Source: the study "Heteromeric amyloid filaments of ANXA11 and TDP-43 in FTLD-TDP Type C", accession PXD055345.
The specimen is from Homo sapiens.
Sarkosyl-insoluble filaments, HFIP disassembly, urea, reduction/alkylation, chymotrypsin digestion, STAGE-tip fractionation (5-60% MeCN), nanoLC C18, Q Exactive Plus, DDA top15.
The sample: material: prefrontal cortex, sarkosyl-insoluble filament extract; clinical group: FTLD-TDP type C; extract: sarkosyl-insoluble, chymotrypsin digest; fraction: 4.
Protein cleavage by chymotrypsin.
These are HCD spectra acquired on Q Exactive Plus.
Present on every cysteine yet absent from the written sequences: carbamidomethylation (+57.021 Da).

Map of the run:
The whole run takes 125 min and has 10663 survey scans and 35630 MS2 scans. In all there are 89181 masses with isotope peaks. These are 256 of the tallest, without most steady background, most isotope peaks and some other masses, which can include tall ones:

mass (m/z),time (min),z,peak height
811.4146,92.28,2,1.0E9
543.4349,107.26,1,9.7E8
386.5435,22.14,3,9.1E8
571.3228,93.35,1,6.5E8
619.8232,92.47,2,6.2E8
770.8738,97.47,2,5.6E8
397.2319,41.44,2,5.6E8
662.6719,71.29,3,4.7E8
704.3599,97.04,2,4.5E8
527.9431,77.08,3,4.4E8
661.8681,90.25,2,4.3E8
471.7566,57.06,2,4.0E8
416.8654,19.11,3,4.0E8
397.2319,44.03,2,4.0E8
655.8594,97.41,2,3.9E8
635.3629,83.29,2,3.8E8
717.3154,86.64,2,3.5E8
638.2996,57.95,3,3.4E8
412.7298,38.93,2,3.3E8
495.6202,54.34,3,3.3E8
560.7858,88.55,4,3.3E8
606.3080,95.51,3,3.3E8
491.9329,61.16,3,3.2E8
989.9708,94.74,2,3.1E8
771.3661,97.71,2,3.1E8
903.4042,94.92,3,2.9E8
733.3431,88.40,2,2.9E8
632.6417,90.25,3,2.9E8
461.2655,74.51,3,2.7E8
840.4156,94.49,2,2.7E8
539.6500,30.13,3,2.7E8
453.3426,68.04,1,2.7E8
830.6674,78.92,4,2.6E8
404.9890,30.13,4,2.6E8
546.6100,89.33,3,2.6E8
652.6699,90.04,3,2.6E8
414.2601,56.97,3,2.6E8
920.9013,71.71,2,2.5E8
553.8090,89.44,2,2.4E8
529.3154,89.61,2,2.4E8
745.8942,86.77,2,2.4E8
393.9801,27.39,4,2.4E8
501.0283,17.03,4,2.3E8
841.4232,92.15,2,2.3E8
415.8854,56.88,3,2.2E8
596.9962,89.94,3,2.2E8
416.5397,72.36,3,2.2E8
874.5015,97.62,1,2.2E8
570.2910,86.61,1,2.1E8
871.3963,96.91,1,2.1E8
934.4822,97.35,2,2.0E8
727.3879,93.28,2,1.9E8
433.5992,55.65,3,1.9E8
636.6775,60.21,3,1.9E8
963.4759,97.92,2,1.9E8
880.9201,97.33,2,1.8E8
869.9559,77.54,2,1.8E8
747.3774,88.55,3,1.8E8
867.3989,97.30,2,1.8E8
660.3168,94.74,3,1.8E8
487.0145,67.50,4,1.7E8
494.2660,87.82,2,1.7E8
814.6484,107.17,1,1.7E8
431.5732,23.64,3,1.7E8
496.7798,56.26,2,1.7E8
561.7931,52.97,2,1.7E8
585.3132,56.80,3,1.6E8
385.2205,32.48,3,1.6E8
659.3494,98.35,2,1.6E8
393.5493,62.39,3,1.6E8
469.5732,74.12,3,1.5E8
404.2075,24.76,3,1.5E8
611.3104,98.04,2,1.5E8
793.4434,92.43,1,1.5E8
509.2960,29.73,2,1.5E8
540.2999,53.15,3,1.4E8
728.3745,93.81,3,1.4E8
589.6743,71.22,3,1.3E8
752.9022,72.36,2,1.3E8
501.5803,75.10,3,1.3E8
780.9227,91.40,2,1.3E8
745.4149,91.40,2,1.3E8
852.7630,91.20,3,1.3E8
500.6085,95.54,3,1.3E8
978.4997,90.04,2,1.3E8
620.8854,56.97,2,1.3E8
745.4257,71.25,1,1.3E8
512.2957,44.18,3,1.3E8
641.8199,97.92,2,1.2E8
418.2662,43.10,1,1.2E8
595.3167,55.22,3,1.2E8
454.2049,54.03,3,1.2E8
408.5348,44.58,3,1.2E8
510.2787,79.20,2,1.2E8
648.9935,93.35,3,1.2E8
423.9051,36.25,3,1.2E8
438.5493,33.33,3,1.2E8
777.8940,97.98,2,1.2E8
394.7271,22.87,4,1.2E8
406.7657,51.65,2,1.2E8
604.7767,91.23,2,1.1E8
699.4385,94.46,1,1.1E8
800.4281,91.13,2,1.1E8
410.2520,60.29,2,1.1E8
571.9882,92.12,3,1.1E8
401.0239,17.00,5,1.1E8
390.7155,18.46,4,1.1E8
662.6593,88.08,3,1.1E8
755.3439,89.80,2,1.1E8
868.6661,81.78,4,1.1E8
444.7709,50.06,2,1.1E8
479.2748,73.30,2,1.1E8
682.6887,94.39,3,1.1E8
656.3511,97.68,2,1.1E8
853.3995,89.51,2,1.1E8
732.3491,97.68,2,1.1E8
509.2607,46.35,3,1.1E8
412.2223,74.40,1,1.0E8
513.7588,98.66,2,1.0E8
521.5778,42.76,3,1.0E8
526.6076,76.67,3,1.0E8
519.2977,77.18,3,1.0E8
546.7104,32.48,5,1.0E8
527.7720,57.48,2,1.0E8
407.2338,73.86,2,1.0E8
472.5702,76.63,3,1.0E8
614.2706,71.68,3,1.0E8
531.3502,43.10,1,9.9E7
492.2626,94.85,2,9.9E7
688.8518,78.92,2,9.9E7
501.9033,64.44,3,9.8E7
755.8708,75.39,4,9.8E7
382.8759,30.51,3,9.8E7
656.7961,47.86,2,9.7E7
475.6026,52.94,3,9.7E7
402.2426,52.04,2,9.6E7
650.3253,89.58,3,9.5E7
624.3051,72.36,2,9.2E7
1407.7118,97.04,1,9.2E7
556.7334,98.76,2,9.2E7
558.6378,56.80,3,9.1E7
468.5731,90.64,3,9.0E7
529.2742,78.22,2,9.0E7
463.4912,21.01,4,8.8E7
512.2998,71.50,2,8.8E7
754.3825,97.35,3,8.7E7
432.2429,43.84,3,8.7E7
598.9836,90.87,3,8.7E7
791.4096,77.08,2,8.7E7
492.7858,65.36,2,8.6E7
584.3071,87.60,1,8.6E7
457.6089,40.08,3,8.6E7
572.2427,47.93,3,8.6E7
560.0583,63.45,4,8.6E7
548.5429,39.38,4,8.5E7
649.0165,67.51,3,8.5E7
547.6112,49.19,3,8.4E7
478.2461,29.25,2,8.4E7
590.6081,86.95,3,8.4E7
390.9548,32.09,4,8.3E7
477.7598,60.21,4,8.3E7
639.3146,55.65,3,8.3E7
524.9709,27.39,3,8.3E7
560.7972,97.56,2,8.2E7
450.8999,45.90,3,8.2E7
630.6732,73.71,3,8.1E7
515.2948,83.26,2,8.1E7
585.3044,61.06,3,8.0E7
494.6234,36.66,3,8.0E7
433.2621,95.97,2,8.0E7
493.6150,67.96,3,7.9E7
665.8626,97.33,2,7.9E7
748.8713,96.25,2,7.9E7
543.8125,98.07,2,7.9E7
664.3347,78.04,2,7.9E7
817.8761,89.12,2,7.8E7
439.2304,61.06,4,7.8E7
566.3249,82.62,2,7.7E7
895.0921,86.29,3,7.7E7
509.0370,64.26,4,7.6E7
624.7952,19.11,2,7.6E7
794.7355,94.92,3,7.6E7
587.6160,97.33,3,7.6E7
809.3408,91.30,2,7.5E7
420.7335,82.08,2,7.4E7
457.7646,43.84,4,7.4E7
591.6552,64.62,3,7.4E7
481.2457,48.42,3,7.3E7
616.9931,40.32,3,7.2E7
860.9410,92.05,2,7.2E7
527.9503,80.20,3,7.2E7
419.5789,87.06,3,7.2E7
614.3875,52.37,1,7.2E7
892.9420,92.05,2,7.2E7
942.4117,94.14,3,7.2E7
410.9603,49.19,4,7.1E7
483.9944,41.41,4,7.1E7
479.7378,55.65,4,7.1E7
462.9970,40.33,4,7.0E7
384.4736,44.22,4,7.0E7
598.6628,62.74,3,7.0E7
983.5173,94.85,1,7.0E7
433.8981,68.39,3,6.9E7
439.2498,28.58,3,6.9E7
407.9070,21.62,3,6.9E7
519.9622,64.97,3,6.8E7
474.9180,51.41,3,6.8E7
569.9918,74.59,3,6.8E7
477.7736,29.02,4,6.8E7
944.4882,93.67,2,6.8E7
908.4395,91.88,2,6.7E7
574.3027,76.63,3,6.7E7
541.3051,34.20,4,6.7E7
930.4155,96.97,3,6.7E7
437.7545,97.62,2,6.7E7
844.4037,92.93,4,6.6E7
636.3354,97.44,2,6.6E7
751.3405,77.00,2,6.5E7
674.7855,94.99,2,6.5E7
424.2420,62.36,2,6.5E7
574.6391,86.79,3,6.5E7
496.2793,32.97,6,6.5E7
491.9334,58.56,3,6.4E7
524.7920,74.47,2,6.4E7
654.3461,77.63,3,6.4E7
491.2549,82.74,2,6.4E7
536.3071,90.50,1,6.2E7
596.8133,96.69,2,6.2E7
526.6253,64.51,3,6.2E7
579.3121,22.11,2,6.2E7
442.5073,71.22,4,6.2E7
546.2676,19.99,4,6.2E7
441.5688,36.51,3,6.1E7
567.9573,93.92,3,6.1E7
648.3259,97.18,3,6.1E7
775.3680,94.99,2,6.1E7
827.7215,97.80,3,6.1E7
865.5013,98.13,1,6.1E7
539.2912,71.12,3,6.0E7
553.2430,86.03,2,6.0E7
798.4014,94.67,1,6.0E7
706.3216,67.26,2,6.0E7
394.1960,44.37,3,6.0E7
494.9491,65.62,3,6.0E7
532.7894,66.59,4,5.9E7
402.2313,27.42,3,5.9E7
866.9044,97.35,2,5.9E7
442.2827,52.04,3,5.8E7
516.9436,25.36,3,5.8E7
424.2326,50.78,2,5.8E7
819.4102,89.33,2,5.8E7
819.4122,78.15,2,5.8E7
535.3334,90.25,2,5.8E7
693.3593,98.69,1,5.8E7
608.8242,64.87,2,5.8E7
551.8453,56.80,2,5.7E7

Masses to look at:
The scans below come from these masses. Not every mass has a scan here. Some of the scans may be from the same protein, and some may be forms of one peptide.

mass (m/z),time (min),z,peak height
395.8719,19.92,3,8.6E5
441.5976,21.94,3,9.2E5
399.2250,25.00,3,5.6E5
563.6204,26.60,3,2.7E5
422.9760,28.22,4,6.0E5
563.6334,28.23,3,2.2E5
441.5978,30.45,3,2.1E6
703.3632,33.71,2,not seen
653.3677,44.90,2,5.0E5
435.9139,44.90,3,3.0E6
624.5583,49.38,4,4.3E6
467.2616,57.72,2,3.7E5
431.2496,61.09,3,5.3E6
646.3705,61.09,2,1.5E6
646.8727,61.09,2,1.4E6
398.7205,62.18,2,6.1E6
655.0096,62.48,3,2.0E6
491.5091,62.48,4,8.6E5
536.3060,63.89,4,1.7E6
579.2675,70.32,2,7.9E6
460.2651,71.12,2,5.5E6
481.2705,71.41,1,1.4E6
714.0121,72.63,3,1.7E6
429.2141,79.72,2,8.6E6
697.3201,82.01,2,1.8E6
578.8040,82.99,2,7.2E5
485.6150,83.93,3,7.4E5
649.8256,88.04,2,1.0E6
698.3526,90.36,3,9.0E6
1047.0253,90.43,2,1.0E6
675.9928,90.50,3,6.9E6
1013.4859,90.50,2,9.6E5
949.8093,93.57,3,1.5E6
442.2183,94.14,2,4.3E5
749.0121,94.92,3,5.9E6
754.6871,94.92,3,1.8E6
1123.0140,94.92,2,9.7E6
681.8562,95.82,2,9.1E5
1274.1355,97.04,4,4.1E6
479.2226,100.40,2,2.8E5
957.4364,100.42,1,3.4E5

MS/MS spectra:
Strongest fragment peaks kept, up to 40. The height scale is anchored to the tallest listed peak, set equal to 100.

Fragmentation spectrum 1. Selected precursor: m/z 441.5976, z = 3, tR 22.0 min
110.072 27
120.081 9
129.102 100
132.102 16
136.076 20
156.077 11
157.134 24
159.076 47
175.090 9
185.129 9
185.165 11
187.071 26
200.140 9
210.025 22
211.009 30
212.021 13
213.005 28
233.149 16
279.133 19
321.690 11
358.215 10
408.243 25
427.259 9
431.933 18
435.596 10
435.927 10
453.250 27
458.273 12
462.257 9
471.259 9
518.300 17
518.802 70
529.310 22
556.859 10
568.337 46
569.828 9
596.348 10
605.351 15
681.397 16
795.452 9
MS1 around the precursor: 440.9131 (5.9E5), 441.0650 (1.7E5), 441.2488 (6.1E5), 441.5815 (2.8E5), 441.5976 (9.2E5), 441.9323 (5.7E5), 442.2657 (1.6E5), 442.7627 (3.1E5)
Assignments: {"y1 +I": 132.10, "y2 +T": 233.15, "y4 +HT": 471.26, "y6 +PI": 681.40, "y10^2": 569.83, "y11^2 +A": 605.35, "b2 +LA": 185.13, "b4 +KN": 427.26, "b11^2": 596.35, "y4-H2O": 453.25, "a2": 157.13, "precursor-H2O^3": 435.60, "precursor-NH3^3": 435.93, "KNSK internal": 458.27, "imm. H": 110.07}
Call: LAKNSKPIHTTI, probability 0.99
Protein: Calcium/calmodulin-dependent protein kinase type II subunit beta (CAMK2B, Q13554)

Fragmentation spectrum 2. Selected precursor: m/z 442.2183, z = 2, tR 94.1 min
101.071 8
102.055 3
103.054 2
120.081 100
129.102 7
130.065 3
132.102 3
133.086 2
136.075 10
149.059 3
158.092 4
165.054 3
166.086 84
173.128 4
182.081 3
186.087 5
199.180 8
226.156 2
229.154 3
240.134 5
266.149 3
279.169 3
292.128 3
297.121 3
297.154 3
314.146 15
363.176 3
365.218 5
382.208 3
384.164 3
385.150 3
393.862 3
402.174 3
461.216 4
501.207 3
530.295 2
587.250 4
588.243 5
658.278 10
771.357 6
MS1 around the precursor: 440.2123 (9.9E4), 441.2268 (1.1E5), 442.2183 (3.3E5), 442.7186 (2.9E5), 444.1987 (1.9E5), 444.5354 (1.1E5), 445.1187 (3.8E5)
Assignments: {"y1 +F": 166.09, "y2 +L": 279.17, "b2 +NA": 186.09, "b3 +Q": 314.15, "b4 +F": 461.22, "b3-NH3": 297.12, "b5-NH3": 501.21, "b6-NH3": 588.24, "a2": 158.09, "FGS internal": 292.13, "imm. Q": 101.07, "imm. F": 120.08}
Call: NAQFGSLF, probability 0.65; alternatively NAQFGSIF, probability 0.20
The sequence fits with Ile and with Leu.
Protein: 5'-nucleotidase domain-containing protein 3 (NT5DC3, Q86UY8) (or a close relative)

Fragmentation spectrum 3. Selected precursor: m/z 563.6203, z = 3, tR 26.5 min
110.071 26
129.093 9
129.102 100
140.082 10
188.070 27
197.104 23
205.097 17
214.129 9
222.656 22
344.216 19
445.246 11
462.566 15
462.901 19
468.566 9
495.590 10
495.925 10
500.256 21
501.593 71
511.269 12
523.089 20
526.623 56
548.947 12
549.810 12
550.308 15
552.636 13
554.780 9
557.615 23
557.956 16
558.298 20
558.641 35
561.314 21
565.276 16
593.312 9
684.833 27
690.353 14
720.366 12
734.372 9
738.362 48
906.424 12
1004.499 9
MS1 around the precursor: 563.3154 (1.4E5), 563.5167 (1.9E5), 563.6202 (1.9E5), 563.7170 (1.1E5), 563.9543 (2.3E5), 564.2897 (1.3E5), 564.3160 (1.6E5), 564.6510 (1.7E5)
Assignments: {"y1 +W": 205.10, "y4 +TRV": 561.31, "y5 +E": 690.35, "y7 +SE": 906.42, "y12^2": 738.36, "b2 +GR": 214.13, "b9^2": 500.26, "b2-NH3": 197.10, "b12-NH3^2": 684.83, "b13-NH3^2": 734.37, "precursor-H2O^3": 557.62}
Call: GRPRTSQSEETRVW, probability 0.90
Protein: Calcium/calmodulin-dependent protein kinase type II subunit beta (CAMK2B, Q13554) (or a close relative)

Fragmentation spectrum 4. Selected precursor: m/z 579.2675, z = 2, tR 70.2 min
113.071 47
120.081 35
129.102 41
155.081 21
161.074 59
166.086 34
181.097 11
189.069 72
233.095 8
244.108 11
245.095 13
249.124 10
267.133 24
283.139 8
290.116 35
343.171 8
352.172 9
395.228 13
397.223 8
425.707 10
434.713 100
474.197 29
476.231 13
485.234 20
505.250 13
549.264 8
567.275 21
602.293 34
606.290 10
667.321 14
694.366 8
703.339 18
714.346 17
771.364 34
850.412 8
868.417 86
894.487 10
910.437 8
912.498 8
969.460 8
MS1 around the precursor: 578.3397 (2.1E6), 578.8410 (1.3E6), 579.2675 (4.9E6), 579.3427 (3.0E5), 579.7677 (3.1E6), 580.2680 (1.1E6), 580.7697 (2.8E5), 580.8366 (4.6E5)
Assignments: {"y1 +F": 166.09, "y2 +T": 267.13, "y3 +K": 395.23, "y5 +GD": 567.28, "y6 +F": 714.35, "y7 +G": 771.36, "y8 +P": 868.42, "y8^2": 434.71, "y9 +T": 969.46, "y9^2": 485.23, "b2 +GM": 189.07, "b3 +T": 290.12, "y2-H2O": 249.12, "y5-H2O": 549.26, "y8-H2O": 850.41, "y8-H2O^2": 425.71, "y9-H2O^2": 476.23, "a2": 161.07, "PG internal": 155.08, "MT internal": 233.10, "PGFGD internal": 474.20, "PGFGDK internal": 602.29, "imm. F": 120.08}
Call: GMTPGFGDKTF, probability 0.99
Protein: Glutamate dehydrogenase 1, mitochondrial (GLUD1, P00367)

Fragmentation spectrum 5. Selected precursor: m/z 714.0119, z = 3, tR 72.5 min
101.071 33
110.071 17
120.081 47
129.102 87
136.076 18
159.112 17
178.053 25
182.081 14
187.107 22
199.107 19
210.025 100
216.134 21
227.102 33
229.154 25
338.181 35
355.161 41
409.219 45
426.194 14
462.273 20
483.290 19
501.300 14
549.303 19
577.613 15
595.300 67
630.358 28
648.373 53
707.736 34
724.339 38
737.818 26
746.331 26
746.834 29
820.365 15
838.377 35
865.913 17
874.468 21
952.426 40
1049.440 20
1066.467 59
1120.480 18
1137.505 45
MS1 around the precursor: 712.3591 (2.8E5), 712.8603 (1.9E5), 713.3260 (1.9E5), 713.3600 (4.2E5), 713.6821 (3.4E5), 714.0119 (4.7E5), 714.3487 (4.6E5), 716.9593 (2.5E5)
Assignments: {"y1 +Y": 182.08, "y2 +R": 338.18, "y3 +A": 409.22, "y4 +W": 595.30, "y5 +E": 724.34, "y6 +N": 838.38, "y7 +N": 952.43, "y8 +N": 1066.47, "y9 +A": 1137.51, "y12^2 +PEQ": 746.33, "b2 +VS": 187.11, "b5 +KSV": 501.30, "b6 +F": 648.37, "b8 +PE": 874.47, "b15^2": 865.91, "y6-H2O": 820.37, "y8-NH3": 1049.44, "y9-NH3": 1120.48, "y12-NH3^2": 737.82, "b5-H2O": 483.29, "b6-H2O": 630.36, "a2": 159.11, "PE-CO internal": 199.11, "SK internal": 216.13, "PE internal": 227.10, "PEQ internal": 355.16, "PEQA internal": 426.19, "KSVF internal": 462.27, "imm. Q": 101.07, "imm. F": 120.08, "imm. Y": 136.08, "y12^2 M+1": 746.83}
Call: VSKSVFPEQANNNEWARY as its M+1 isotope, probability 0.98
Protein: 26S proteasome non-ATPase regulatory subunit 3 (PSMD3, O43242)

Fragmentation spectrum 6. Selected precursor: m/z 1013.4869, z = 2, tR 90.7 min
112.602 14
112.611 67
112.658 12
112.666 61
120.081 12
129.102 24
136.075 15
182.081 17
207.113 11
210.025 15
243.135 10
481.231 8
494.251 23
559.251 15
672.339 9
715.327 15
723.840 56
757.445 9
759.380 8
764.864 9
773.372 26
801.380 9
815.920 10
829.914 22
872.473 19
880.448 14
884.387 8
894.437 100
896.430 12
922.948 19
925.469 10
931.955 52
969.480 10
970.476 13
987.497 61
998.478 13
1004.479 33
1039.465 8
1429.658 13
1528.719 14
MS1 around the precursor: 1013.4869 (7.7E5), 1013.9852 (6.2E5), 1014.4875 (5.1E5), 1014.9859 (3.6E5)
Assignments: {"y1 +Y": 182.08, "y4 +IEG": 481.23, "y9": 1039.47, "y15^2": 896.43, "b6": 757.45, "b7 +D": 872.47, "b8 +D": 987.50, "b8^2": 494.25, "b12^2": 723.84, "b13^2 +V": 773.37, "b14^2 +I": 829.91, "b15^2 +E": 894.44, "b16^2 +G": 922.95, "b8-H2O": 969.48, "b8-NH3": 970.48, "b12-NH3": 1429.66, "b12-NH3^2": 715.33, "b13-NH3": 1528.72, "b13-NH3^2": 764.86, "a2": 207.11, "precursor-H2O^2": 1004.48, "IE internal": 243.14, "imm. F": 120.08, "imm. Y": 136.08}
Call: SFPIRRDDGSWEVIEGY, probability 0.99
Protein: Glutamate dehydrogenase 1, mitochondrial (GLUD1, P00367) (or a close relative)

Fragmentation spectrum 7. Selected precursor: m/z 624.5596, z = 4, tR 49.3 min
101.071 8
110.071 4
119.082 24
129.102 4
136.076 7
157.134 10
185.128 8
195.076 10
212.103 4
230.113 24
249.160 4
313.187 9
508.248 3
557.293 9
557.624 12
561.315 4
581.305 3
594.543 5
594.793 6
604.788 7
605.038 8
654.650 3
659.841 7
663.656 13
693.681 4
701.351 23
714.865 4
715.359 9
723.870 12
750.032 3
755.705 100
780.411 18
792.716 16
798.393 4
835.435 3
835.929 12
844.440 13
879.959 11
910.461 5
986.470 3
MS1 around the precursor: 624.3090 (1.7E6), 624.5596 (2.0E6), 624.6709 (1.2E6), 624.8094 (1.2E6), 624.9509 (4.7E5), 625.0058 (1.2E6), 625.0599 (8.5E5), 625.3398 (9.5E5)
Assignments: {"y4": 561.32, "y17^3": 663.66, "y18^3 +I": 701.35, "y19^3 +Y": 755.71, "y20^3 +Q": 798.39, "b2 +TQ": 230.11, "y14-H2O^2": 835.93, "y17-NH3^2": 986.47, "b2-H2O": 212.10, "imm. Q": 101.07, "imm. Y": 136.08}
Call: TQYIDGQGRPRTSQSEETRVW as its M+1 isotope, probability 0.90
Protein: Calcium/calmodulin-dependent protein kinase type II subunit beta (CAMK2B, Q13554) (or a close relative)

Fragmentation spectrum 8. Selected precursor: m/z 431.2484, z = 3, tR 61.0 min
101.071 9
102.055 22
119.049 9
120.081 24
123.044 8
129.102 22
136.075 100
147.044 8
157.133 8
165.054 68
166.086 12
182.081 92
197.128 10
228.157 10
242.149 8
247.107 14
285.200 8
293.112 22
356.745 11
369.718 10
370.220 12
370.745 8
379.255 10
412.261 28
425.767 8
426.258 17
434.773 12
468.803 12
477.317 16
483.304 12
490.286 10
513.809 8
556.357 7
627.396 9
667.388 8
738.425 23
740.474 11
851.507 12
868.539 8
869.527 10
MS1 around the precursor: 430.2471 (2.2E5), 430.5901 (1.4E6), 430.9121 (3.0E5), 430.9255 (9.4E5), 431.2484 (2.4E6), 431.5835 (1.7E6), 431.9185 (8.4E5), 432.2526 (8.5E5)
Assignments: {"y1 +Y": 182.08, "b5": 556.36, "b6 +A": 627.40, "b7 +I": 740.47, "b7^2": 370.75, "b8 +Q": 868.54, "b8^2": 434.77, "y2-H2O": 293.11, "b8-NH3": 851.51, "b8-H2O^2": 425.77, "b8-NH3^2": 426.26, "IQ internal": 242.15, "imm. Q": 101.07, "imm. E": 102.06, "imm. Y": 136.08}
Call: TGRIKAIQLEY, probability 0.99
Protein: 26S proteasome non-ATPase regulatory subunit 3 (PSMD3, O43242)

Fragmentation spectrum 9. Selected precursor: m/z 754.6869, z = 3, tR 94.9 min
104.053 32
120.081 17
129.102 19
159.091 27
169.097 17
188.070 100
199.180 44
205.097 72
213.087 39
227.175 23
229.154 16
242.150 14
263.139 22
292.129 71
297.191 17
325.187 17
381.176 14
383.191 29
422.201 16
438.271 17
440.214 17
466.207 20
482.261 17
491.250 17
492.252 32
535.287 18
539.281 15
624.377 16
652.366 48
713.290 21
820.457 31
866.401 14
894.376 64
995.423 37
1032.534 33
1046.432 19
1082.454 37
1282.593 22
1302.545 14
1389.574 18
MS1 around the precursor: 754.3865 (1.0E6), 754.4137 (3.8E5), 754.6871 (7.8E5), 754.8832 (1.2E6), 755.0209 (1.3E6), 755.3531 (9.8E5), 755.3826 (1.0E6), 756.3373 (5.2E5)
Assignments: {"y1 +W": 205.10, "y2 +S": 292.13, "y7": 894.38, "y8 +T": 995.42, "y9 +S": 1082.45, "b4": 325.19, "b5 +I": 438.27, "b7 +DV": 652.37, "b9 +PA": 820.46, "b11 +PD": 1032.53, "b6-H2O": 535.29, "a4": 297.19, "PA internal": 169.10, "PD internal": 213.09, "PAPD internal": 381.18, "PGID internal": 383.19, "PGIDV internal": 482.26, "imm. M": 104.05, "imm. W": 159.09}
Call: IGPGIDVPAPDM(+15.99)STGEREMSW as its M+1 isotope, probability 0.90
Protein: Glutamate dehydrogenase 1, mitochondrial (GLUD1, P00367)

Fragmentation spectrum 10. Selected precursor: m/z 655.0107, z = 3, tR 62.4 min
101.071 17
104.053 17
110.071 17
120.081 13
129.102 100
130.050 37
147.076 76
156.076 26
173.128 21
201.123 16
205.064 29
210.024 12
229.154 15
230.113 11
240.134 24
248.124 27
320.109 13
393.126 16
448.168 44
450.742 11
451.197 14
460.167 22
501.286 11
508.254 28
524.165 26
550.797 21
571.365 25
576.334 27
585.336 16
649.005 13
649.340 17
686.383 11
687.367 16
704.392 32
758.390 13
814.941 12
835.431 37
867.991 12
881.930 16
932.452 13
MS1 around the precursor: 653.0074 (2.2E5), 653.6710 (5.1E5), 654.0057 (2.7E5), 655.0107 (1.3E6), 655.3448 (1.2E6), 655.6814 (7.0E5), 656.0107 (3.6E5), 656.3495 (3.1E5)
Assignments: {"y1 +Q": 147.08, "y2 +T": 248.12, "y5 +KIS": 576.33, "y6 +Q": 704.39, "y7 +M": 835.43, "b5": 585.34, "b8^2 +ISD": 450.74, "b9^2 +D": 508.25, "b13^2": 758.39, "b14^2 +I": 814.94, "y1-NH3": 130.05, "y2-H2O": 230.11, "y6-H2O": 686.38, "y6-NH3": 687.37, "b2-H2O": 240.13, "precursor-H2O^3": 649.01, "precursor-NH3^3": 649.34, "IS-CO internal": 173.13, "IS internal": 201.12, "LMQK internal": 501.29, "imm. Q": 101.07, "imm. M": 104.05}
Call: KEAQKISDDLMQKISTQ, probability 0.99
Protein: 26S proteasome non-ATPase regulatory subunit 3 (PSMD3, O43242)

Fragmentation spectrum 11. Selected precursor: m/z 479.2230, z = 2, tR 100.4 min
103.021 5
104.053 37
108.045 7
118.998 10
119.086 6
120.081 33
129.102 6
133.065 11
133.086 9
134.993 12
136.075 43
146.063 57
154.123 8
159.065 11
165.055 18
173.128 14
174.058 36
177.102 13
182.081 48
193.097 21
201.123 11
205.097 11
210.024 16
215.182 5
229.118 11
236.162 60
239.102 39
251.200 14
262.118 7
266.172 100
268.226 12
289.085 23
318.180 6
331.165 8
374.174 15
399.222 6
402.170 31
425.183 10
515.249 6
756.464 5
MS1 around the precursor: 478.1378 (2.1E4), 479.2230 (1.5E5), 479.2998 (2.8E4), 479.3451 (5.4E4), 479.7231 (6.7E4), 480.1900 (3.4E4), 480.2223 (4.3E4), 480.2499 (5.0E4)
Assignments: {"y1 +Y": 182.08, "y2 +G": 239.10, "b1 +(+42.01)-M": 174.06, "b2 +D": 289.09, "b3 +L": 402.17, "b4 +I": 515.25, "y4-H2O": 425.18, "a1": 146.06, "a3": 374.17, "GF-CO internal": 177.10, "DL-CO internal": 201.12, "GF internal": 205.10, "DL internal": 229.12, "GFG internal": 262.12, "IGF internal": 318.18, "DLIG internal": 399.22, "imm. M": 104.05, "imm. F": 120.08, "imm. Y": 136.08}
Call: (+42.01)-MDLIGFGY, probability 0.99
Protein: Transmembrane protein 14A (TMEM14A, Q9Y6G1)

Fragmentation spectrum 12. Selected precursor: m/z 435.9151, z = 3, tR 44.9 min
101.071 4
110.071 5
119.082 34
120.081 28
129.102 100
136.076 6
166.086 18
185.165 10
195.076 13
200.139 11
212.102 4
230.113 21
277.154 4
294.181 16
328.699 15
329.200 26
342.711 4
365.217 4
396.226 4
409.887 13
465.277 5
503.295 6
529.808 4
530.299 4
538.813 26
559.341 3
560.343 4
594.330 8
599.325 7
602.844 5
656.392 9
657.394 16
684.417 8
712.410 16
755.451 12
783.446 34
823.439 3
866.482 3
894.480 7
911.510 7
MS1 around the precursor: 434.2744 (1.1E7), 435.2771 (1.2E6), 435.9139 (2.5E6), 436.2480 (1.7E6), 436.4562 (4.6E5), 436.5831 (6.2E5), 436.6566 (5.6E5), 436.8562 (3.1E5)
Assignments: {"y1 +F": 166.09, "y2 +K": 294.18, "y3 +A": 365.22, "y9^2": 503.30, "y10^2 +A": 538.81, "y11^2 +Q": 602.84, "b2 +TQ": 230.11, "y2-NH3": 277.15, "y10-H2O^2": 529.81, "y10-NH3^2": 530.30, "y11-NH3^2": 594.33, "b2-H2O": 212.10, "imm. Q": 101.07, "imm. F": 120.08}
Call: TQAVRTGNLAKF, probability 0.99
Protein: 26S proteasome non-ATPase regulatory subunit 3 (PSMD3, O43242)

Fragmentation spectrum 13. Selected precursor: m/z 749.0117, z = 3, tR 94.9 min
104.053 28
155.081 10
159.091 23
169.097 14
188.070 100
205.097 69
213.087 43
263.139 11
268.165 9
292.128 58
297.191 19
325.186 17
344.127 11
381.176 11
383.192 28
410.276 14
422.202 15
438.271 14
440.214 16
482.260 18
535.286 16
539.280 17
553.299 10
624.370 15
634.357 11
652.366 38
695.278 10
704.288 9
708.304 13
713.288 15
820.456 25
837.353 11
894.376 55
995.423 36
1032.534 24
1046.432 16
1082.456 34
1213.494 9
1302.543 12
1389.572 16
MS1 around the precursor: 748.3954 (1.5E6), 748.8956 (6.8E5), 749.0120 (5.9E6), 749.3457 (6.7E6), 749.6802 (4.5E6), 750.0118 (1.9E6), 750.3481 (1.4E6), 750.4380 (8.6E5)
Assignments: {"y1 +W": 205.10, "y2 +S": 292.13, "y6": 837.35, "y7 +G": 894.38, "y8 +T": 995.42, "y9 +S": 1082.46, "y10 +M": 1213.49, "y12^2 +PD": 713.29, "b3 +IGP": 268.17, "b4 +G": 325.19, "b5 +I": 438.27, "b6 +D": 553.30, "b7 +V": 652.37, "b9 +PA": 820.46, "b11 +PD": 1032.53, "y12-H2O^2": 704.29, "b6-H2O": 535.29, "b7-H2O": 634.36, "a4": 297.19, "a5": 410.28, "a7": 624.37, "GP internal": 155.08, "PA internal": 169.10, "PD internal": 213.09, "PDM internal": 344.13, "PAPD internal": 381.18, "PGID internal": 383.19, "PGIDV internal": 482.26, "imm. M": 104.05, "imm. W": 159.09}
Call: IGPGIDVPAPDMSTGEREMSW, probability 0.99
Protein: Glutamate dehydrogenase 1, mitochondrial (GLUD1, P00367)

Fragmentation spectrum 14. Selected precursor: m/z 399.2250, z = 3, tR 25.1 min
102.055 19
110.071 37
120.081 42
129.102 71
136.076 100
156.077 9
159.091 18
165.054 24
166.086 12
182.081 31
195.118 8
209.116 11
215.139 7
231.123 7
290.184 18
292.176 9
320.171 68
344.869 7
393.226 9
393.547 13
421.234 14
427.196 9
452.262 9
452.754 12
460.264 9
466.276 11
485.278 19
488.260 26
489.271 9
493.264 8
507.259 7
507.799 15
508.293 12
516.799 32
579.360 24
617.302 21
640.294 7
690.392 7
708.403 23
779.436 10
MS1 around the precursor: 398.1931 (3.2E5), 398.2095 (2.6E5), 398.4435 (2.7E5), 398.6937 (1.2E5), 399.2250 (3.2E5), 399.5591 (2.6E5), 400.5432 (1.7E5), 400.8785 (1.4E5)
Assignments: {"y1 +Y": 182.08, "y3 +RK": 466.28, "y4 +I": 579.36, "y4^2": 290.18, "y5 +E": 708.40, "y6 +A": 779.44, "b2 +RY": 320.17, "b3^2 +P": 209.12, "b4 +A": 488.26, "b5 +E": 617.30, "b8^2 +IRK": 507.80, "y5-H2O": 690.39, "a2": 292.18, "a4": 460.26, "precursor-NH3^3": 393.55, "imm. E": 102.06, "imm. Y": 136.08}
Call: RYPAEIRKY, probability 0.99
Protein: 5'-nucleotidase domain-containing protein 3 (NT5DC3, Q86UY8)

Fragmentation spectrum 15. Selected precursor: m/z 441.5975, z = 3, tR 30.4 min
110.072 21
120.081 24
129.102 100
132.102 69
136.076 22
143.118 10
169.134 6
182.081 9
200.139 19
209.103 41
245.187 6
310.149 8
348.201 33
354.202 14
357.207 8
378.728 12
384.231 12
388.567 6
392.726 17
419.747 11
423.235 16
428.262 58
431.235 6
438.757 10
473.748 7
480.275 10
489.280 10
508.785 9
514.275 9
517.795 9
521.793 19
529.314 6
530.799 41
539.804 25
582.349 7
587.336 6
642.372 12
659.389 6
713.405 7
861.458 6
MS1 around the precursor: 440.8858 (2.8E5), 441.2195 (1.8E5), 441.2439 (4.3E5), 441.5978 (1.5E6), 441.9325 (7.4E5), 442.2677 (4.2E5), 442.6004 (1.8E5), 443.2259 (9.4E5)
Assignments: {"y1 +L": 132.10, "y2 +I": 245.19, "b2 +AK": 200.14, "b5 +NSK": 529.31, "b8^2 +PIH": 438.76, "b9^2 +T": 489.28, "b10^2 +T": 539.80, "b9-H2O^2": 480.28, "b10-H2O^2": 530.80, "b11-H2O^2": 587.34, "PIH internal": 348.20, "imm. H": 110.07}
Call: AKNSKPIHTTIL, probability 0.99
Protein: Calcium/calmodulin-dependent protein kinase type II subunit beta (CAMK2B, Q13554)

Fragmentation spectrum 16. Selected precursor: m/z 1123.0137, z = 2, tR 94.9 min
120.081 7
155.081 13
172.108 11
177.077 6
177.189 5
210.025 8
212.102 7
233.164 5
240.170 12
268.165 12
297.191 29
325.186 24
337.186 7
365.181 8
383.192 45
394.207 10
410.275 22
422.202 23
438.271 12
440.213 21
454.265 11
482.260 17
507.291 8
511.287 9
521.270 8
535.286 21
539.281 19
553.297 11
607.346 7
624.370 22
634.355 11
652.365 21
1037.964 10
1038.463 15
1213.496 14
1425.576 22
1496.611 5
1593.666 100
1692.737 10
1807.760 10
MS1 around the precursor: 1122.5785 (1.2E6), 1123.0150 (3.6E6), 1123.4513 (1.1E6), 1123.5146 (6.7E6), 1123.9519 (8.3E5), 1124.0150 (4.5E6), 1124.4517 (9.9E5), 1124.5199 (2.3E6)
Same neutral mass as scan 13, at another charge and at about the same time. Shared peaks include scan 13's b3, b4, b5, b6, b7 and y10.
Assignments: {"y10": 1213.50, "y12 +PD": 1425.58, "y13 +A": 1496.61, "y14 +P": 1593.67, "y15 +V": 1692.74, "y16 +D": 1807.76, "y19^2 +PGI": 1037.96, "b3 +IGP": 268.17, "b4 +G": 325.19, "b5 +I": 438.27, "b6 +D": 553.30, "b7 +V": 652.37, "b6-H2O": 535.29, "b7-H2O": 634.36, "a3": 240.17, "a4": 297.19, "a5": 410.28, "a7": 624.37, "GP internal": 155.08, "GPG internal": 212.10, "PGID internal": 383.19, "PGIDV internal": 482.26, "y19^2 M+1": 1038.46}
Call: IGPGIDVPAPDMSTGEREMSW, probability 0.90
Protein: Glutamate dehydrogenase 1, mitochondrial (GLUD1, P00367)

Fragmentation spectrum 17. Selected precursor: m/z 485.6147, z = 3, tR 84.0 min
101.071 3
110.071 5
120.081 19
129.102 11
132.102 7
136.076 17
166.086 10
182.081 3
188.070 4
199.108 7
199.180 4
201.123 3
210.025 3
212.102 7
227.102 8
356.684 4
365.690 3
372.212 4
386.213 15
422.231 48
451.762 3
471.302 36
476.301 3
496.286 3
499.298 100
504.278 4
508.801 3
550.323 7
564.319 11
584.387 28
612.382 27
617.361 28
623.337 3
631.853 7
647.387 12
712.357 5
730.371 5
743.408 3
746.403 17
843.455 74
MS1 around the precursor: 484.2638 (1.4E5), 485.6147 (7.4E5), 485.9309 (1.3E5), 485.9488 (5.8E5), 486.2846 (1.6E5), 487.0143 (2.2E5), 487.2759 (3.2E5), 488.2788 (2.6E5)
Assignments: {"y1 +L": 132.10, "y4 +RSE": 504.28, "y5 +L": 617.36, "y6 +E": 746.40, "y7 +P": 843.46, "y7^2": 422.23, "b4": 386.21, "b5 +I": 499.30, "b6 +I": 612.38, "a5": 471.30, "a6": 584.39, "PE-CO internal": 199.11, "PE internal": 227.10, "PELR internal": 496.29, "PELRSE internal": 712.36}
Call: RTGAIIPELRSEL, probability 0.99
Protein: 5'-nucleotidase domain-containing protein 3 (NT5DC3, Q86UY8)

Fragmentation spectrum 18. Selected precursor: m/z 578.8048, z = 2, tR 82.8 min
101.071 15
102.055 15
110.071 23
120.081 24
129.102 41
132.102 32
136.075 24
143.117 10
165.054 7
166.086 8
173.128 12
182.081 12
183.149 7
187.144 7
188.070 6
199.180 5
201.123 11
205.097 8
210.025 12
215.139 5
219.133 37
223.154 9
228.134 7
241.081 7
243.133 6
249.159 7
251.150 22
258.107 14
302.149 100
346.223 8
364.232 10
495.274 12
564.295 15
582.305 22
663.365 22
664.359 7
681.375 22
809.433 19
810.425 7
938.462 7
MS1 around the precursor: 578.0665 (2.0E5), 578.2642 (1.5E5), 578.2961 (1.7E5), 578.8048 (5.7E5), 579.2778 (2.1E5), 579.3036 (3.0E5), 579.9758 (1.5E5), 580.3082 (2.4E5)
Assignments: {"y1 +L": 132.10, "y2 +S": 219.13, "b2 +HL": 251.15, "b3 +L": 364.23, "b4 +M": 495.27, "b5 +S": 582.31, "b6 +V": 681.38, "b7 +Q": 809.43, "y2-H2O": 201.12, "b3-H2O": 346.22, "b5-H2O": 564.30, "b6-H2O": 663.37, "a2": 223.15, "VQ internal": 228.13, "QE internal": 258.11, "imm. Q": 101.07, "imm. E": 102.06, "imm. H": 110.07}
Call: HLLMSVQESL, probability 0.99
Protein: Glutamate dehydrogenase 1, mitochondrial (GLUD1, P00367)

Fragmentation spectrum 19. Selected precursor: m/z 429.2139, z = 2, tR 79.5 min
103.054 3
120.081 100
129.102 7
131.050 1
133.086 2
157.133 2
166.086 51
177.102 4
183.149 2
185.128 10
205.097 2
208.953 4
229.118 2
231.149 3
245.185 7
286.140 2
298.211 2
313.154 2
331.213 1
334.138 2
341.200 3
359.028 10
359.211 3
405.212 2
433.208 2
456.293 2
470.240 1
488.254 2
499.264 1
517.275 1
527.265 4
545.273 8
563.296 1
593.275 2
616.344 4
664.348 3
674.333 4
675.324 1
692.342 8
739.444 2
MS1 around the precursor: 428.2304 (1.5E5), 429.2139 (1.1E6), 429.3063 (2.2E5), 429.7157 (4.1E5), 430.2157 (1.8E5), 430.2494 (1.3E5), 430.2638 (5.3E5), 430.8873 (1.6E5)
Assignments: {"y1 +F": 166.09, "y2 +F": 313.15, "b3 +KMV": 359.21, "b4 +E": 488.25, "b5 +G": 545.27, "b6 +F": 692.34, "b3-H2O": 341.20, "b4-H2O": 470.24, "b5-H2O": 527.27, "b6-H2O": 674.33, "a3": 331.21, "a6": 664.35, "GF-CO internal": 177.10, "GF internal": 205.10, "VE internal": 229.12, "VEG internal": 286.14, "EGF internal": 334.14, "VEGF internal": 433.21, "imm. F": 120.08}
Call: KMVEGFF, probability 0.70
Protein: Glutamate dehydrogenase 1, mitochondrial (GLUD1, P00367) (or a close relative), if the peptide is right

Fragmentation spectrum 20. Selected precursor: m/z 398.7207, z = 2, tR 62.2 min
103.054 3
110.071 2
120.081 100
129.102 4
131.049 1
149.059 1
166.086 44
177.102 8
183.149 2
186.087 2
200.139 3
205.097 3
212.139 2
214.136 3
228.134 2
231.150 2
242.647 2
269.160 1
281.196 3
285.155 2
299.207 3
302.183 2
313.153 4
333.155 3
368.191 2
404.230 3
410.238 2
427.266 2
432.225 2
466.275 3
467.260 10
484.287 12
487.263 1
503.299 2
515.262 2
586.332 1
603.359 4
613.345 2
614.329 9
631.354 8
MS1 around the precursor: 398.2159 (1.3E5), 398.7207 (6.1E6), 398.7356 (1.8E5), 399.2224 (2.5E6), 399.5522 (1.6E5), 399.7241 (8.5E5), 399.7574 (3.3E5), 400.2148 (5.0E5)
Assignments: {"y1 +F": 166.09, "y2 +F": 313.15, "b2 +KA": 200.14, "b3 +V": 299.21, "b4 +Q": 427.27, "b4^2": 214.14, "b5 +G": 484.29, "b5^2": 242.65, "b6 +F": 631.35, "b3-H2O": 281.20, "b4-NH3": 410.24, "b5-H2O": 466.28, "b5-NH3": 467.26, "b6-H2O": 613.35, "b6-NH3": 614.33, "a6": 603.36, "GF-CO internal": 177.10, "QG internal": 186.09, "GF internal": 205.10, "VQ internal": 228.13, "VQG internal": 285.16, "QGF internal": 333.16, "VQGF internal": 432.23, "imm. F": 120.08}
Call: KAVQGFF, probability 0.98
Protein: 26S proteasome non-ATPase regulatory subunit 3 (PSMD3, O43242)

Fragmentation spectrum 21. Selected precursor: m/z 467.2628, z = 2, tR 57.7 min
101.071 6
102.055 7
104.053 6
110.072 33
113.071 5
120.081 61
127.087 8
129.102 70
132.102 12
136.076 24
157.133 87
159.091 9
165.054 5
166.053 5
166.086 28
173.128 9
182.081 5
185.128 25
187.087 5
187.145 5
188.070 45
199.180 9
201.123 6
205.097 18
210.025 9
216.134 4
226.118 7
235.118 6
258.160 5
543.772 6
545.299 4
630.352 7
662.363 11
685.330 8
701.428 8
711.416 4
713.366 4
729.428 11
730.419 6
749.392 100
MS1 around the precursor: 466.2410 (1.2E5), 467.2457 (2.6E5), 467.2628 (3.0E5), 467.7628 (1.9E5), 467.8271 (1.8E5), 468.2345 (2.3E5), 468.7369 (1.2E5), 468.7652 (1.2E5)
Assignments: {"y1 +W": 205.10, "y5": 662.36, "y6 +S": 749.39, "b2 +AL": 185.13, "b6": 630.35, "b7 +V": 729.43, "y1-H2O": 187.09, "b7-H2O": 711.42, "a2": 157.13, "a7": 701.43, "imm. W": 159.09}
Call: ALSTRTVW, probability 0.85
Protein: Tectonin beta-propeller repeat-containing protein 2 (TECPR2, O15040)

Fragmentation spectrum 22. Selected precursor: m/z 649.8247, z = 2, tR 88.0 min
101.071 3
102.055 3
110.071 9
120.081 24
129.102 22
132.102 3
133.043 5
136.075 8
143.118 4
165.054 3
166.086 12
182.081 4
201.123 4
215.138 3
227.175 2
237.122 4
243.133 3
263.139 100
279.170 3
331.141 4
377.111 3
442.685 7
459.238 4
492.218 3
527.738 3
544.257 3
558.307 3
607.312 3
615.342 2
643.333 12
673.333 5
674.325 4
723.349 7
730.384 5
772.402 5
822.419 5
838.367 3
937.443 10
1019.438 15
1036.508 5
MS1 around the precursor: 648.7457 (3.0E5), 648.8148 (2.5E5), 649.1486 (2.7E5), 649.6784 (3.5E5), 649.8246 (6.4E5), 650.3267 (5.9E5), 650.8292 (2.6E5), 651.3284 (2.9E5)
Assignments: {"y1 +F": 166.09, "y2 +P": 263.14, "b6": 723.35, "b7 +V": 822.42, "b8 +D": 937.44, "b9 +V": 1036.51, "a2": 237.12, "CAV internal": 331.14, "KCAV internal": 459.24, "imm. F": 120.08, "imm. C(cam)": 133.04, "imm. Y": 136.08}
Call: TYKCAVVDVPF, probability 0.99
Protein: Glutamate dehydrogenase 1, mitochondrial (GLUD1, P00367) (or a close relative)

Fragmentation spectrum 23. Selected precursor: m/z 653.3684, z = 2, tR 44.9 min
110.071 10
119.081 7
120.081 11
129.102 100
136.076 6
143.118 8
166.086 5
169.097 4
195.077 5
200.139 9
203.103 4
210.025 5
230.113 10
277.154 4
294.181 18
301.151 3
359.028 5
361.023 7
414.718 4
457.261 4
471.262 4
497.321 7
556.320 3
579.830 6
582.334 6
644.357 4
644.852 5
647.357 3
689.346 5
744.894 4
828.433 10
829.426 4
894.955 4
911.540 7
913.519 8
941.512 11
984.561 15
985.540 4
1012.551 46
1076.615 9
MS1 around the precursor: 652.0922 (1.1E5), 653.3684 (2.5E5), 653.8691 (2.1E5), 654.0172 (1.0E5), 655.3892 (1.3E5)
The same neutral mass as scan 12, in a different charge state and at about the same time. Shared peaks include scan 12's b2, y1 and y2.
Assignments: {"y1 +F": 166.09, "y2 +K": 294.18, "y10": 1076.62, "b2 +TQ": 230.11, "b3 +A": 301.15, "b5 +VR": 556.32, "b8 +TGN": 828.43, "b8^2": 414.72, "b9 +L": 941.51, "b9^2": 471.26, "b10 +A": 1012.55, "y2-NH3": 277.15, "a9": 913.52, "a10": 984.56, "precursor-H2O^2": 644.36, "precursor-NH3^2": 644.85, "imm. F": 120.08}
Call: TQAVRTGNLAKF, probability 0.99
Protein: 26S proteasome non-ATPase regulatory subunit 3 (PSMD3, O43242)

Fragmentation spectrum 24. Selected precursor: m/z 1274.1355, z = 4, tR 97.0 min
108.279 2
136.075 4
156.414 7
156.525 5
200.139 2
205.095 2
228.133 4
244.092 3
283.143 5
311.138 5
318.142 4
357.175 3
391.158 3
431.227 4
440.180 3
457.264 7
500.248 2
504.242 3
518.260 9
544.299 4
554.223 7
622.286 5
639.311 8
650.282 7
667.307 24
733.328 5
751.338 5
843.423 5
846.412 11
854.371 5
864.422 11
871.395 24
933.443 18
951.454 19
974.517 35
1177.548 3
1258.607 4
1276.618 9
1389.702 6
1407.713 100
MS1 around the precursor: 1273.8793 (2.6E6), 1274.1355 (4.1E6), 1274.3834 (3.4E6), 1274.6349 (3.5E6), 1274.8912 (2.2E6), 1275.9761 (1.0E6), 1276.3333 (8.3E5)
Assignments: no ion series assigned
Call: not identified

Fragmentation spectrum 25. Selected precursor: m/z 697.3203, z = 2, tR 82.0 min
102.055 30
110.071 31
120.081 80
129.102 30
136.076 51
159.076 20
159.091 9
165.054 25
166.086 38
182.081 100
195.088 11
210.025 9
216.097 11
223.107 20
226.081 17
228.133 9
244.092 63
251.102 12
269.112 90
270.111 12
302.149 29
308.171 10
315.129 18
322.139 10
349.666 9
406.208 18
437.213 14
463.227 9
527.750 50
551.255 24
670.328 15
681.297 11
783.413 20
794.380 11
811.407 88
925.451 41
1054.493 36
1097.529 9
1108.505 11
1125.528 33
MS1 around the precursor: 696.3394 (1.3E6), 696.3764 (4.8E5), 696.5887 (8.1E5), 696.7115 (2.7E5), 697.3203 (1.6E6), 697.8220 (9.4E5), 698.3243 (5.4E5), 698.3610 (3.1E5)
Assignments: {"y1 +Y": 182.08, "y2 +S": 269.11, "b2 +HG": 195.09, "b3 +I": 308.17, "b4 +E": 437.21, "b5 +N": 551.26, "b6^2 +F": 349.67, "b7 +I": 811.41, "b7^2": 406.21, "b8 +N": 925.45, "b8^2": 463.23, "b9 +E": 1054.49, "b9^2": 527.75, "b10 +A": 1125.53, "y2-H2O": 251.10, "y3-H2O": 322.14, "b6-NH3": 681.30, "b7-NH3": 794.38, "b10-NH3": 1108.51, "a7": 783.41, "a10": 1097.53, "AS internal": 159.08, "EN-CO internal": 216.10, "EN-H2O internal": 226.08, "IN internal": 228.13, "EN internal": 244.09, "NEA internal": 315.13, "imm. E": 102.06, "imm. H": 110.07, "imm. F": 120.08, "imm. Y": 136.08}
Call: HGIENFINEASY, probability 0.99
Protein: Glutamate dehydrogenase 1, mitochondrial (GLUD1, P00367) (or a close relative)

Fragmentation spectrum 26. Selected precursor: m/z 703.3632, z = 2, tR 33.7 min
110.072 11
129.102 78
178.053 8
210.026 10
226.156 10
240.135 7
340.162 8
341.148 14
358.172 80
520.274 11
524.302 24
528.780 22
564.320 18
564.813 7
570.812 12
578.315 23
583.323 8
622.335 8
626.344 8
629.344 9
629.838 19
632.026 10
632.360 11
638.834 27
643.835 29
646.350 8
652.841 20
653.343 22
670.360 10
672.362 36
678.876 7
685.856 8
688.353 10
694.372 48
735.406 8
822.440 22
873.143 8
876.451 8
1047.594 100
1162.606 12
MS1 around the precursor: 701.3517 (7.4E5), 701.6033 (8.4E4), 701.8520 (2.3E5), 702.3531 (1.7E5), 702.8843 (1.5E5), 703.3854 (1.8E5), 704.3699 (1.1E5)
Assignments: no ion series assigned
Call: unknown

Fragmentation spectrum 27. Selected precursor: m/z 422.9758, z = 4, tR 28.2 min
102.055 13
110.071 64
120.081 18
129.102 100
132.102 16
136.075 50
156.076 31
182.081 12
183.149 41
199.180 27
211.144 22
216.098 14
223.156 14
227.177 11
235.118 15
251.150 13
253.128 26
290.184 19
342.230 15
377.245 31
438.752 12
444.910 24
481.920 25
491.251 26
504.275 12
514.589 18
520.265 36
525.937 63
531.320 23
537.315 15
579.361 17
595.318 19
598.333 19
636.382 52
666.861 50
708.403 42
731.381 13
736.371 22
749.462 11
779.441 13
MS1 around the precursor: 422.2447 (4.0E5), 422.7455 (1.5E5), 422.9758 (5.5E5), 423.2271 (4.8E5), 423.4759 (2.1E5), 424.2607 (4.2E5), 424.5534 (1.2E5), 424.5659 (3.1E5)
Against scan 14, the neutral mass is about 493.22 Da heavier. Recurring here: scan 14's y1, y4, y4^2, y5 and y6.
Assignments: {"y1 +Y": 182.08, "y4 +IRK": 579.36, "y4^2": 290.18, "y5 +E": 708.40, "y6 +A": 779.44, "y7^2 +P": 438.75, "y9^2 +RY": 598.33, "y10^2 +H": 666.86, "y10^3": 444.91, "y11^2 +E": 731.38, "y12^3 +N": 525.94, "b8^2": 491.25, "imm. E": 102.06, "imm. H": 110.07, "imm. Y": 136.08}
Call: INEHRYPAEIRKY, probability 0.99
Protein: 5'-nucleotidase domain-containing protein 3 (NT5DC3, Q86UY8)

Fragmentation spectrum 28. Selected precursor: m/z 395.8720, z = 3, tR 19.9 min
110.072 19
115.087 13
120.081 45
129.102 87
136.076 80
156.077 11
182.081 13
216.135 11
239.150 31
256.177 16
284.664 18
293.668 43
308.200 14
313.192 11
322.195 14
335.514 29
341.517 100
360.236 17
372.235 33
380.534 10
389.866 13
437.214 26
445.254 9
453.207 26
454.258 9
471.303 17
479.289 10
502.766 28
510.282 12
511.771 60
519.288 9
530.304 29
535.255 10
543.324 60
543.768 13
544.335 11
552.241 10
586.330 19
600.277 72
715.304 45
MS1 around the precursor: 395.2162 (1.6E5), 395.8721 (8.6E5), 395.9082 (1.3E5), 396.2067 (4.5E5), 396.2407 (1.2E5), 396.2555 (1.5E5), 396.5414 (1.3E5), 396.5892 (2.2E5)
Assignments: {"y1 +Y": 182.08, "y3 +RD": 453.21, "y4 +F": 600.28, "y5 +D": 715.30, "y8^2 +RSK": 543.77, "b2 +VR": 256.18, "b4 +SK": 471.30, "b5 +D": 586.33, "b5^2": 293.67, "b7^2 +FR": 445.25, "b8^2 +D": 502.77, "y8-NH3^2": 535.26, "b2-NH3": 239.15, "b2-NH3^2": 120.08, "b5-H2O^2": 284.66, "precursor-H2O^3": 389.87, "SK internal": 216.14, "RSK internal": 372.24, "imm. Y": 136.08}
Call: VRSKDFRDY, probability 0.99
Protein: Mitochondrial pyruvate carrier 1 (MPC1, Q9Y5U8)

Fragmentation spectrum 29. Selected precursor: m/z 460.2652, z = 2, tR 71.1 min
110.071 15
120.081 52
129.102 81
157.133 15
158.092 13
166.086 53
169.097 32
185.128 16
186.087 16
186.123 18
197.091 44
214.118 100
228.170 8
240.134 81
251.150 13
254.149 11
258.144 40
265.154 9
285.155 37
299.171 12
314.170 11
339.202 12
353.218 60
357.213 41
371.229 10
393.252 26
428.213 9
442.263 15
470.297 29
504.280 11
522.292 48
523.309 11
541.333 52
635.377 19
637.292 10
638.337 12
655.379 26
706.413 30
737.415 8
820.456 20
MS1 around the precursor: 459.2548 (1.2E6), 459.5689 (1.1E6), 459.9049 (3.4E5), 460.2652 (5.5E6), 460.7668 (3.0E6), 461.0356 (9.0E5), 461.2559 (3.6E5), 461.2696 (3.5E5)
Assignments: {"y1 +F": 166.09, "y2 +V": 265.15, "y3 +K": 393.25, "y4 +E": 522.29, "y5 +I": 635.38, "y6 +A": 706.41, "y7 +N": 820.46, "b2 +VN": 214.12, "b3 +A": 285.16, "b6 +IEK": 655.38, "y4-H2O": 504.28, "b2-NH3": 197.09, "b7-NH3": 737.42, "a2": 186.12, "AI-CO internal": 157.13, "NA-CO internal": 158.09, "AI internal": 185.13, "NA internal": 186.09, "KV internal": 228.17, "EK-H2O internal": 240.13, "EK internal": 258.14, "NAI internal": 299.17, "AIE internal": 314.17, "EKV-H2O internal": 339.20, "IEK-H2O internal": 353.22, "EKV internal": 357.21, "IEK internal": 371.23, "NAIE internal": 428.21, "AIEK internal": 442.26, "IEKV internal": 470.30, "imm. F": 120.08}
Call: VNAIEKVF, probability 0.99
Protein: Glutamate dehydrogenase 1, mitochondrial (GLUD1, P00367) (or a close relative)

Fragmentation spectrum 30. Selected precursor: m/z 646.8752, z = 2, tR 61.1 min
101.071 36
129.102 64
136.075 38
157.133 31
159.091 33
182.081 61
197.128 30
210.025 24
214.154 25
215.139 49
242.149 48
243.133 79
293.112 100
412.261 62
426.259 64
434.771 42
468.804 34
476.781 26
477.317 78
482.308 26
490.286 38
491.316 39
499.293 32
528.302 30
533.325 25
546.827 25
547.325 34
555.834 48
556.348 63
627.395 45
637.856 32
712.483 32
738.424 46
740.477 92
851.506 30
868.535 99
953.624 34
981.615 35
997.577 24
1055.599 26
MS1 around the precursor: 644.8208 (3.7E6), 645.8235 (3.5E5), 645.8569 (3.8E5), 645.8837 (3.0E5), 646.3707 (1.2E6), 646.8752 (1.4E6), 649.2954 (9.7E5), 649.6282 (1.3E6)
Assignments: {"y1 +Y": 182.08, "b6": 627.40, "b7 +I": 740.48, "b8 +Q": 868.54, "b8^2": 434.77, "b9 +L": 981.62, "b9^2": 491.32, "b10^2 +E": 555.83, "y2-H2O": 293.11, "b8-NH3": 851.51, "b8-NH3^2": 426.26, "b9-H2O^2": 482.31, "b10-H2O^2": 546.83, "b10-NH3^2": 547.33, "a7": 712.48, "a9": 953.62, "precursor-NH3^2": 637.86, "IQ-CO internal": 214.15, "LE-CO internal": 215.14, "IQ internal": 242.15, "LE internal": 243.13, "imm. Q": 101.07, "imm. Y": 136.08}
Call: TGRIKAIQLEY as its M+1 isotope, probability 0.99
Protein: 26S proteasome non-ATPase regulatory subunit 3 (PSMD3, O43242)

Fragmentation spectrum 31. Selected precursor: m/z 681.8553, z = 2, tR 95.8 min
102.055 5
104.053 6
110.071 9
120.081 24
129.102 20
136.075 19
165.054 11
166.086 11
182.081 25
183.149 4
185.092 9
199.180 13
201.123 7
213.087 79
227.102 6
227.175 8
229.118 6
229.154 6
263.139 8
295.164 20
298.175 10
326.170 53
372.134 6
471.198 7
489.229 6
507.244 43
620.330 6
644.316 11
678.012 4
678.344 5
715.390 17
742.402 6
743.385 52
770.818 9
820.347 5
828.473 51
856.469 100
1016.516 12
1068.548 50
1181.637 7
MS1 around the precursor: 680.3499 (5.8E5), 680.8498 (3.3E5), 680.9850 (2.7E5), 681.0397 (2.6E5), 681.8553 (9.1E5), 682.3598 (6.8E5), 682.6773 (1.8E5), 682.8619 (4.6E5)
Assignments: {"y1 +Y": 182.08, "y2 +L": 295.16, "y4 +PD": 507.24, "y5 +I": 620.33, "b5": 644.32, "b6 +V": 743.39, "b7 +I": 856.47, "b9 +PD": 1068.55, "b10 +L": 1181.64, "y4-H2O": 489.23, "a1": 102.06, "a6": 715.39, "a7": 828.47, "PD-CO internal": 185.09, "DL-CO internal": 201.12, "PD internal": 213.09, "DL internal": 229.12, "IPD internal": 326.17, "imm. M": 104.05, "imm. Y": 136.08}
Call: ERNIMVIPDLY, probability 0.99
Protein: Glutamate dehydrogenase 1, mitochondrial (GLUD1, P00367)

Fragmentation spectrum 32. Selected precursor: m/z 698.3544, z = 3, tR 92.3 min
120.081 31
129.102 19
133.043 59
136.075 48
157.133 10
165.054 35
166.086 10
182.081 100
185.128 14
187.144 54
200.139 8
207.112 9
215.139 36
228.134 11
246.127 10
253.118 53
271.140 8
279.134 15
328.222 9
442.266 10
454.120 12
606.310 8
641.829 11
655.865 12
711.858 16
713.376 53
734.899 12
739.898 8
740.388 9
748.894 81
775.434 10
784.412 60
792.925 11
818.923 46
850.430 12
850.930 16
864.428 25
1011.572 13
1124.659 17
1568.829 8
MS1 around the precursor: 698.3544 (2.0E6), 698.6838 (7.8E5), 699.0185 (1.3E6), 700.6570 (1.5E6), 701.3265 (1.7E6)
Assignments: {"y1 +Y": 182.08, "y2 +A": 253.12, "b2 +TI": 215.14, "b3 +L": 328.22, "b4 +N": 442.27, "b9": 1011.57, "b10 +I": 1124.66, "b12^2 +GE": 655.87, "b13^2 +D": 713.38, "b14^2 +A": 748.89, "b15^2 +A": 784.41, "b16^2 +C": 864.43, "b14-NH3^2": 740.39, "a2": 187.14, "IA-CO internal": 157.13, "IA internal": 185.13, "LN-CO internal": 200.14, "LN internal": 228.13, "imm. C(cam)": 133.04, "imm. Y": 136.08}
Call: TILNPHVHVIGEDAACIAY, probability 0.99
Protein: Calcium/calmodulin-dependent protein kinase type II subunit beta (CAMK2B, Q13554) (or a close relative)

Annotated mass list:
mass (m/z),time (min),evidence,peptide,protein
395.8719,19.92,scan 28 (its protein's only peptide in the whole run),VRSKDFRDY,MPC1 (rests on one peptide)
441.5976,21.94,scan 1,LAKNSKPIHTTI,CAMK2B
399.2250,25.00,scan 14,RYPAEIRKY,NT5DC3
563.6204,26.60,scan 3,GRPRTSQSEETRVW,CAMK2B (or a close relative)
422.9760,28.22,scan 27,INEHRYPAEIRKY,NT5DC3
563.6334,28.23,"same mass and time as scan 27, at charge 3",INEHRYPAEIRKY,NT5DC3
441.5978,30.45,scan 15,AKNSKPIHTTIL,CAMK2B
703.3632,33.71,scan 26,unlabelled,-
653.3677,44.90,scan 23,TQAVRTGNLAKF,PSMD3
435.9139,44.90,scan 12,TQAVRTGNLAKF,PSMD3
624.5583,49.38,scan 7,TQYIDGQGRPRTSQSEETRVW as its M+1 isotope,CAMK2B (or a close relative)
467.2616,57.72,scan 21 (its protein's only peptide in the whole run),ALSTRTVW,TECPR2 (rests on one peptide)
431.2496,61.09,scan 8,TGRIKAIQLEY,PSMD3
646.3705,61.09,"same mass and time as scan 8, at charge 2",TGRIKAIQLEY,PSMD3
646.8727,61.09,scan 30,TGRIKAIQLEY as its M+1 isotope,PSMD3
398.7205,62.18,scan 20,KAVQGFF,PSMD3
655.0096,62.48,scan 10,KEAQKISDDLMQKISTQ,PSMD3
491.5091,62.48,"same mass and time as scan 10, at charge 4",KEAQKISDDLMQKISTQ,PSMD3
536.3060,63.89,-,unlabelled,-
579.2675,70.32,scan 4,GMTPGFGDKTF,GLUD1
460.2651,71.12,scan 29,VNAIEKVF,GLUD1 (or a close relative)
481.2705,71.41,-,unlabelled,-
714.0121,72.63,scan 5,VSKSVFPEQANNNEWARY as its M+1 isotope,PSMD3
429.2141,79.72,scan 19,KMVEGFF (uncertain),"GLUD1 (or a close relative), if the peptide is right"
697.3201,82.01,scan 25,HGIENFINEASY,GLUD1 (or a close relative)
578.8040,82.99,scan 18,HLLMSVQESL,GLUD1
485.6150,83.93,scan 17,RTGAIIPELRSEL,NT5DC3
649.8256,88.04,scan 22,TYKCAVVDVPF,GLUD1 (or a close relative)
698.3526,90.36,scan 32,TILNPHVHVIGEDAACIAY,CAMK2B (or a close relative)
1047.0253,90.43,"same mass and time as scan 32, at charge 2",TILNPHVHVIGEDAACIAY,CAMK2B (or a close relative)
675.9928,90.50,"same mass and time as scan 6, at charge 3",SFPIRRDDGSWEVIEGY,GLUD1 (or a close relative)
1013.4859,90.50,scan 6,SFPIRRDDGSWEVIEGY,GLUD1 (or a close relative)
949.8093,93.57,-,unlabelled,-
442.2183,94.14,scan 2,NAQFGSLF (I or L uncertain),NT5DC3 (or a close relative)
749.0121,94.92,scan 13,IGPGIDVPAPDMSTGEREMSW,GLUD1
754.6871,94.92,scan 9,IGPGIDVPAPDM(+15.99)STGEREMSW as its M+1 isotope,GLUD1
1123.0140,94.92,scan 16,IGPGIDVPAPDMSTGEREMSW,GLUD1
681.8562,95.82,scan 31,ERNIMVIPDLY,GLUD1
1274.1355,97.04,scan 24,unlabelled,-
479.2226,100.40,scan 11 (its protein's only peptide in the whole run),(+42.01)-MDLIGFGY,TMEM14A (rests on one peptide)
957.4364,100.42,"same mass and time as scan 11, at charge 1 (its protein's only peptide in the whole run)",(+42.01)-MDLIGFGY,TMEM14A (rests on one peptide)

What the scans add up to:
- Scans 1, 3, 7, 15 and 32: 5 peptides of Calcium/calmodulin-dependent protein kinase type II subunit beta (CAMK2B, Q13554). These scans cover residues 591-619 and 623-643 of its 666 residues. 3 of the peptides could also come from a close relative.
- Scans 2, 14, 17 and 27: 4 peptides of 5'-nucleotidase domain-containing protein 3 (NT5DC3, Q86UY8). These scans cover residues 127-139, 405-417 and 473-480 of its 548 residues. 1 of the peptides could also come from a close relative.
- Scans 4, 6, 9, 13, 16, 18, 22, 25, 29 and 31: 8 peptides of Glutamate dehydrogenase 1, mitochondrial (GLUD1, P00367). These scans cover residues 119-135, 169-179, 215-235, 278-289, 294-304, 419-429, 465-474 and 540-547 of its 558 residues. 4 of the peptides could also come from a close relative. Scan 19 may belong here too.
- Scans 5, 8, 10, 12, 20, 23 and 30: 5 peptides of 26S proteasome non-ATPase regulatory subunit 3 (PSMD3, O43242). These scans cover residues 115-121, 182-198, 271-288, 292-302 and 364-375 of its 534 residues.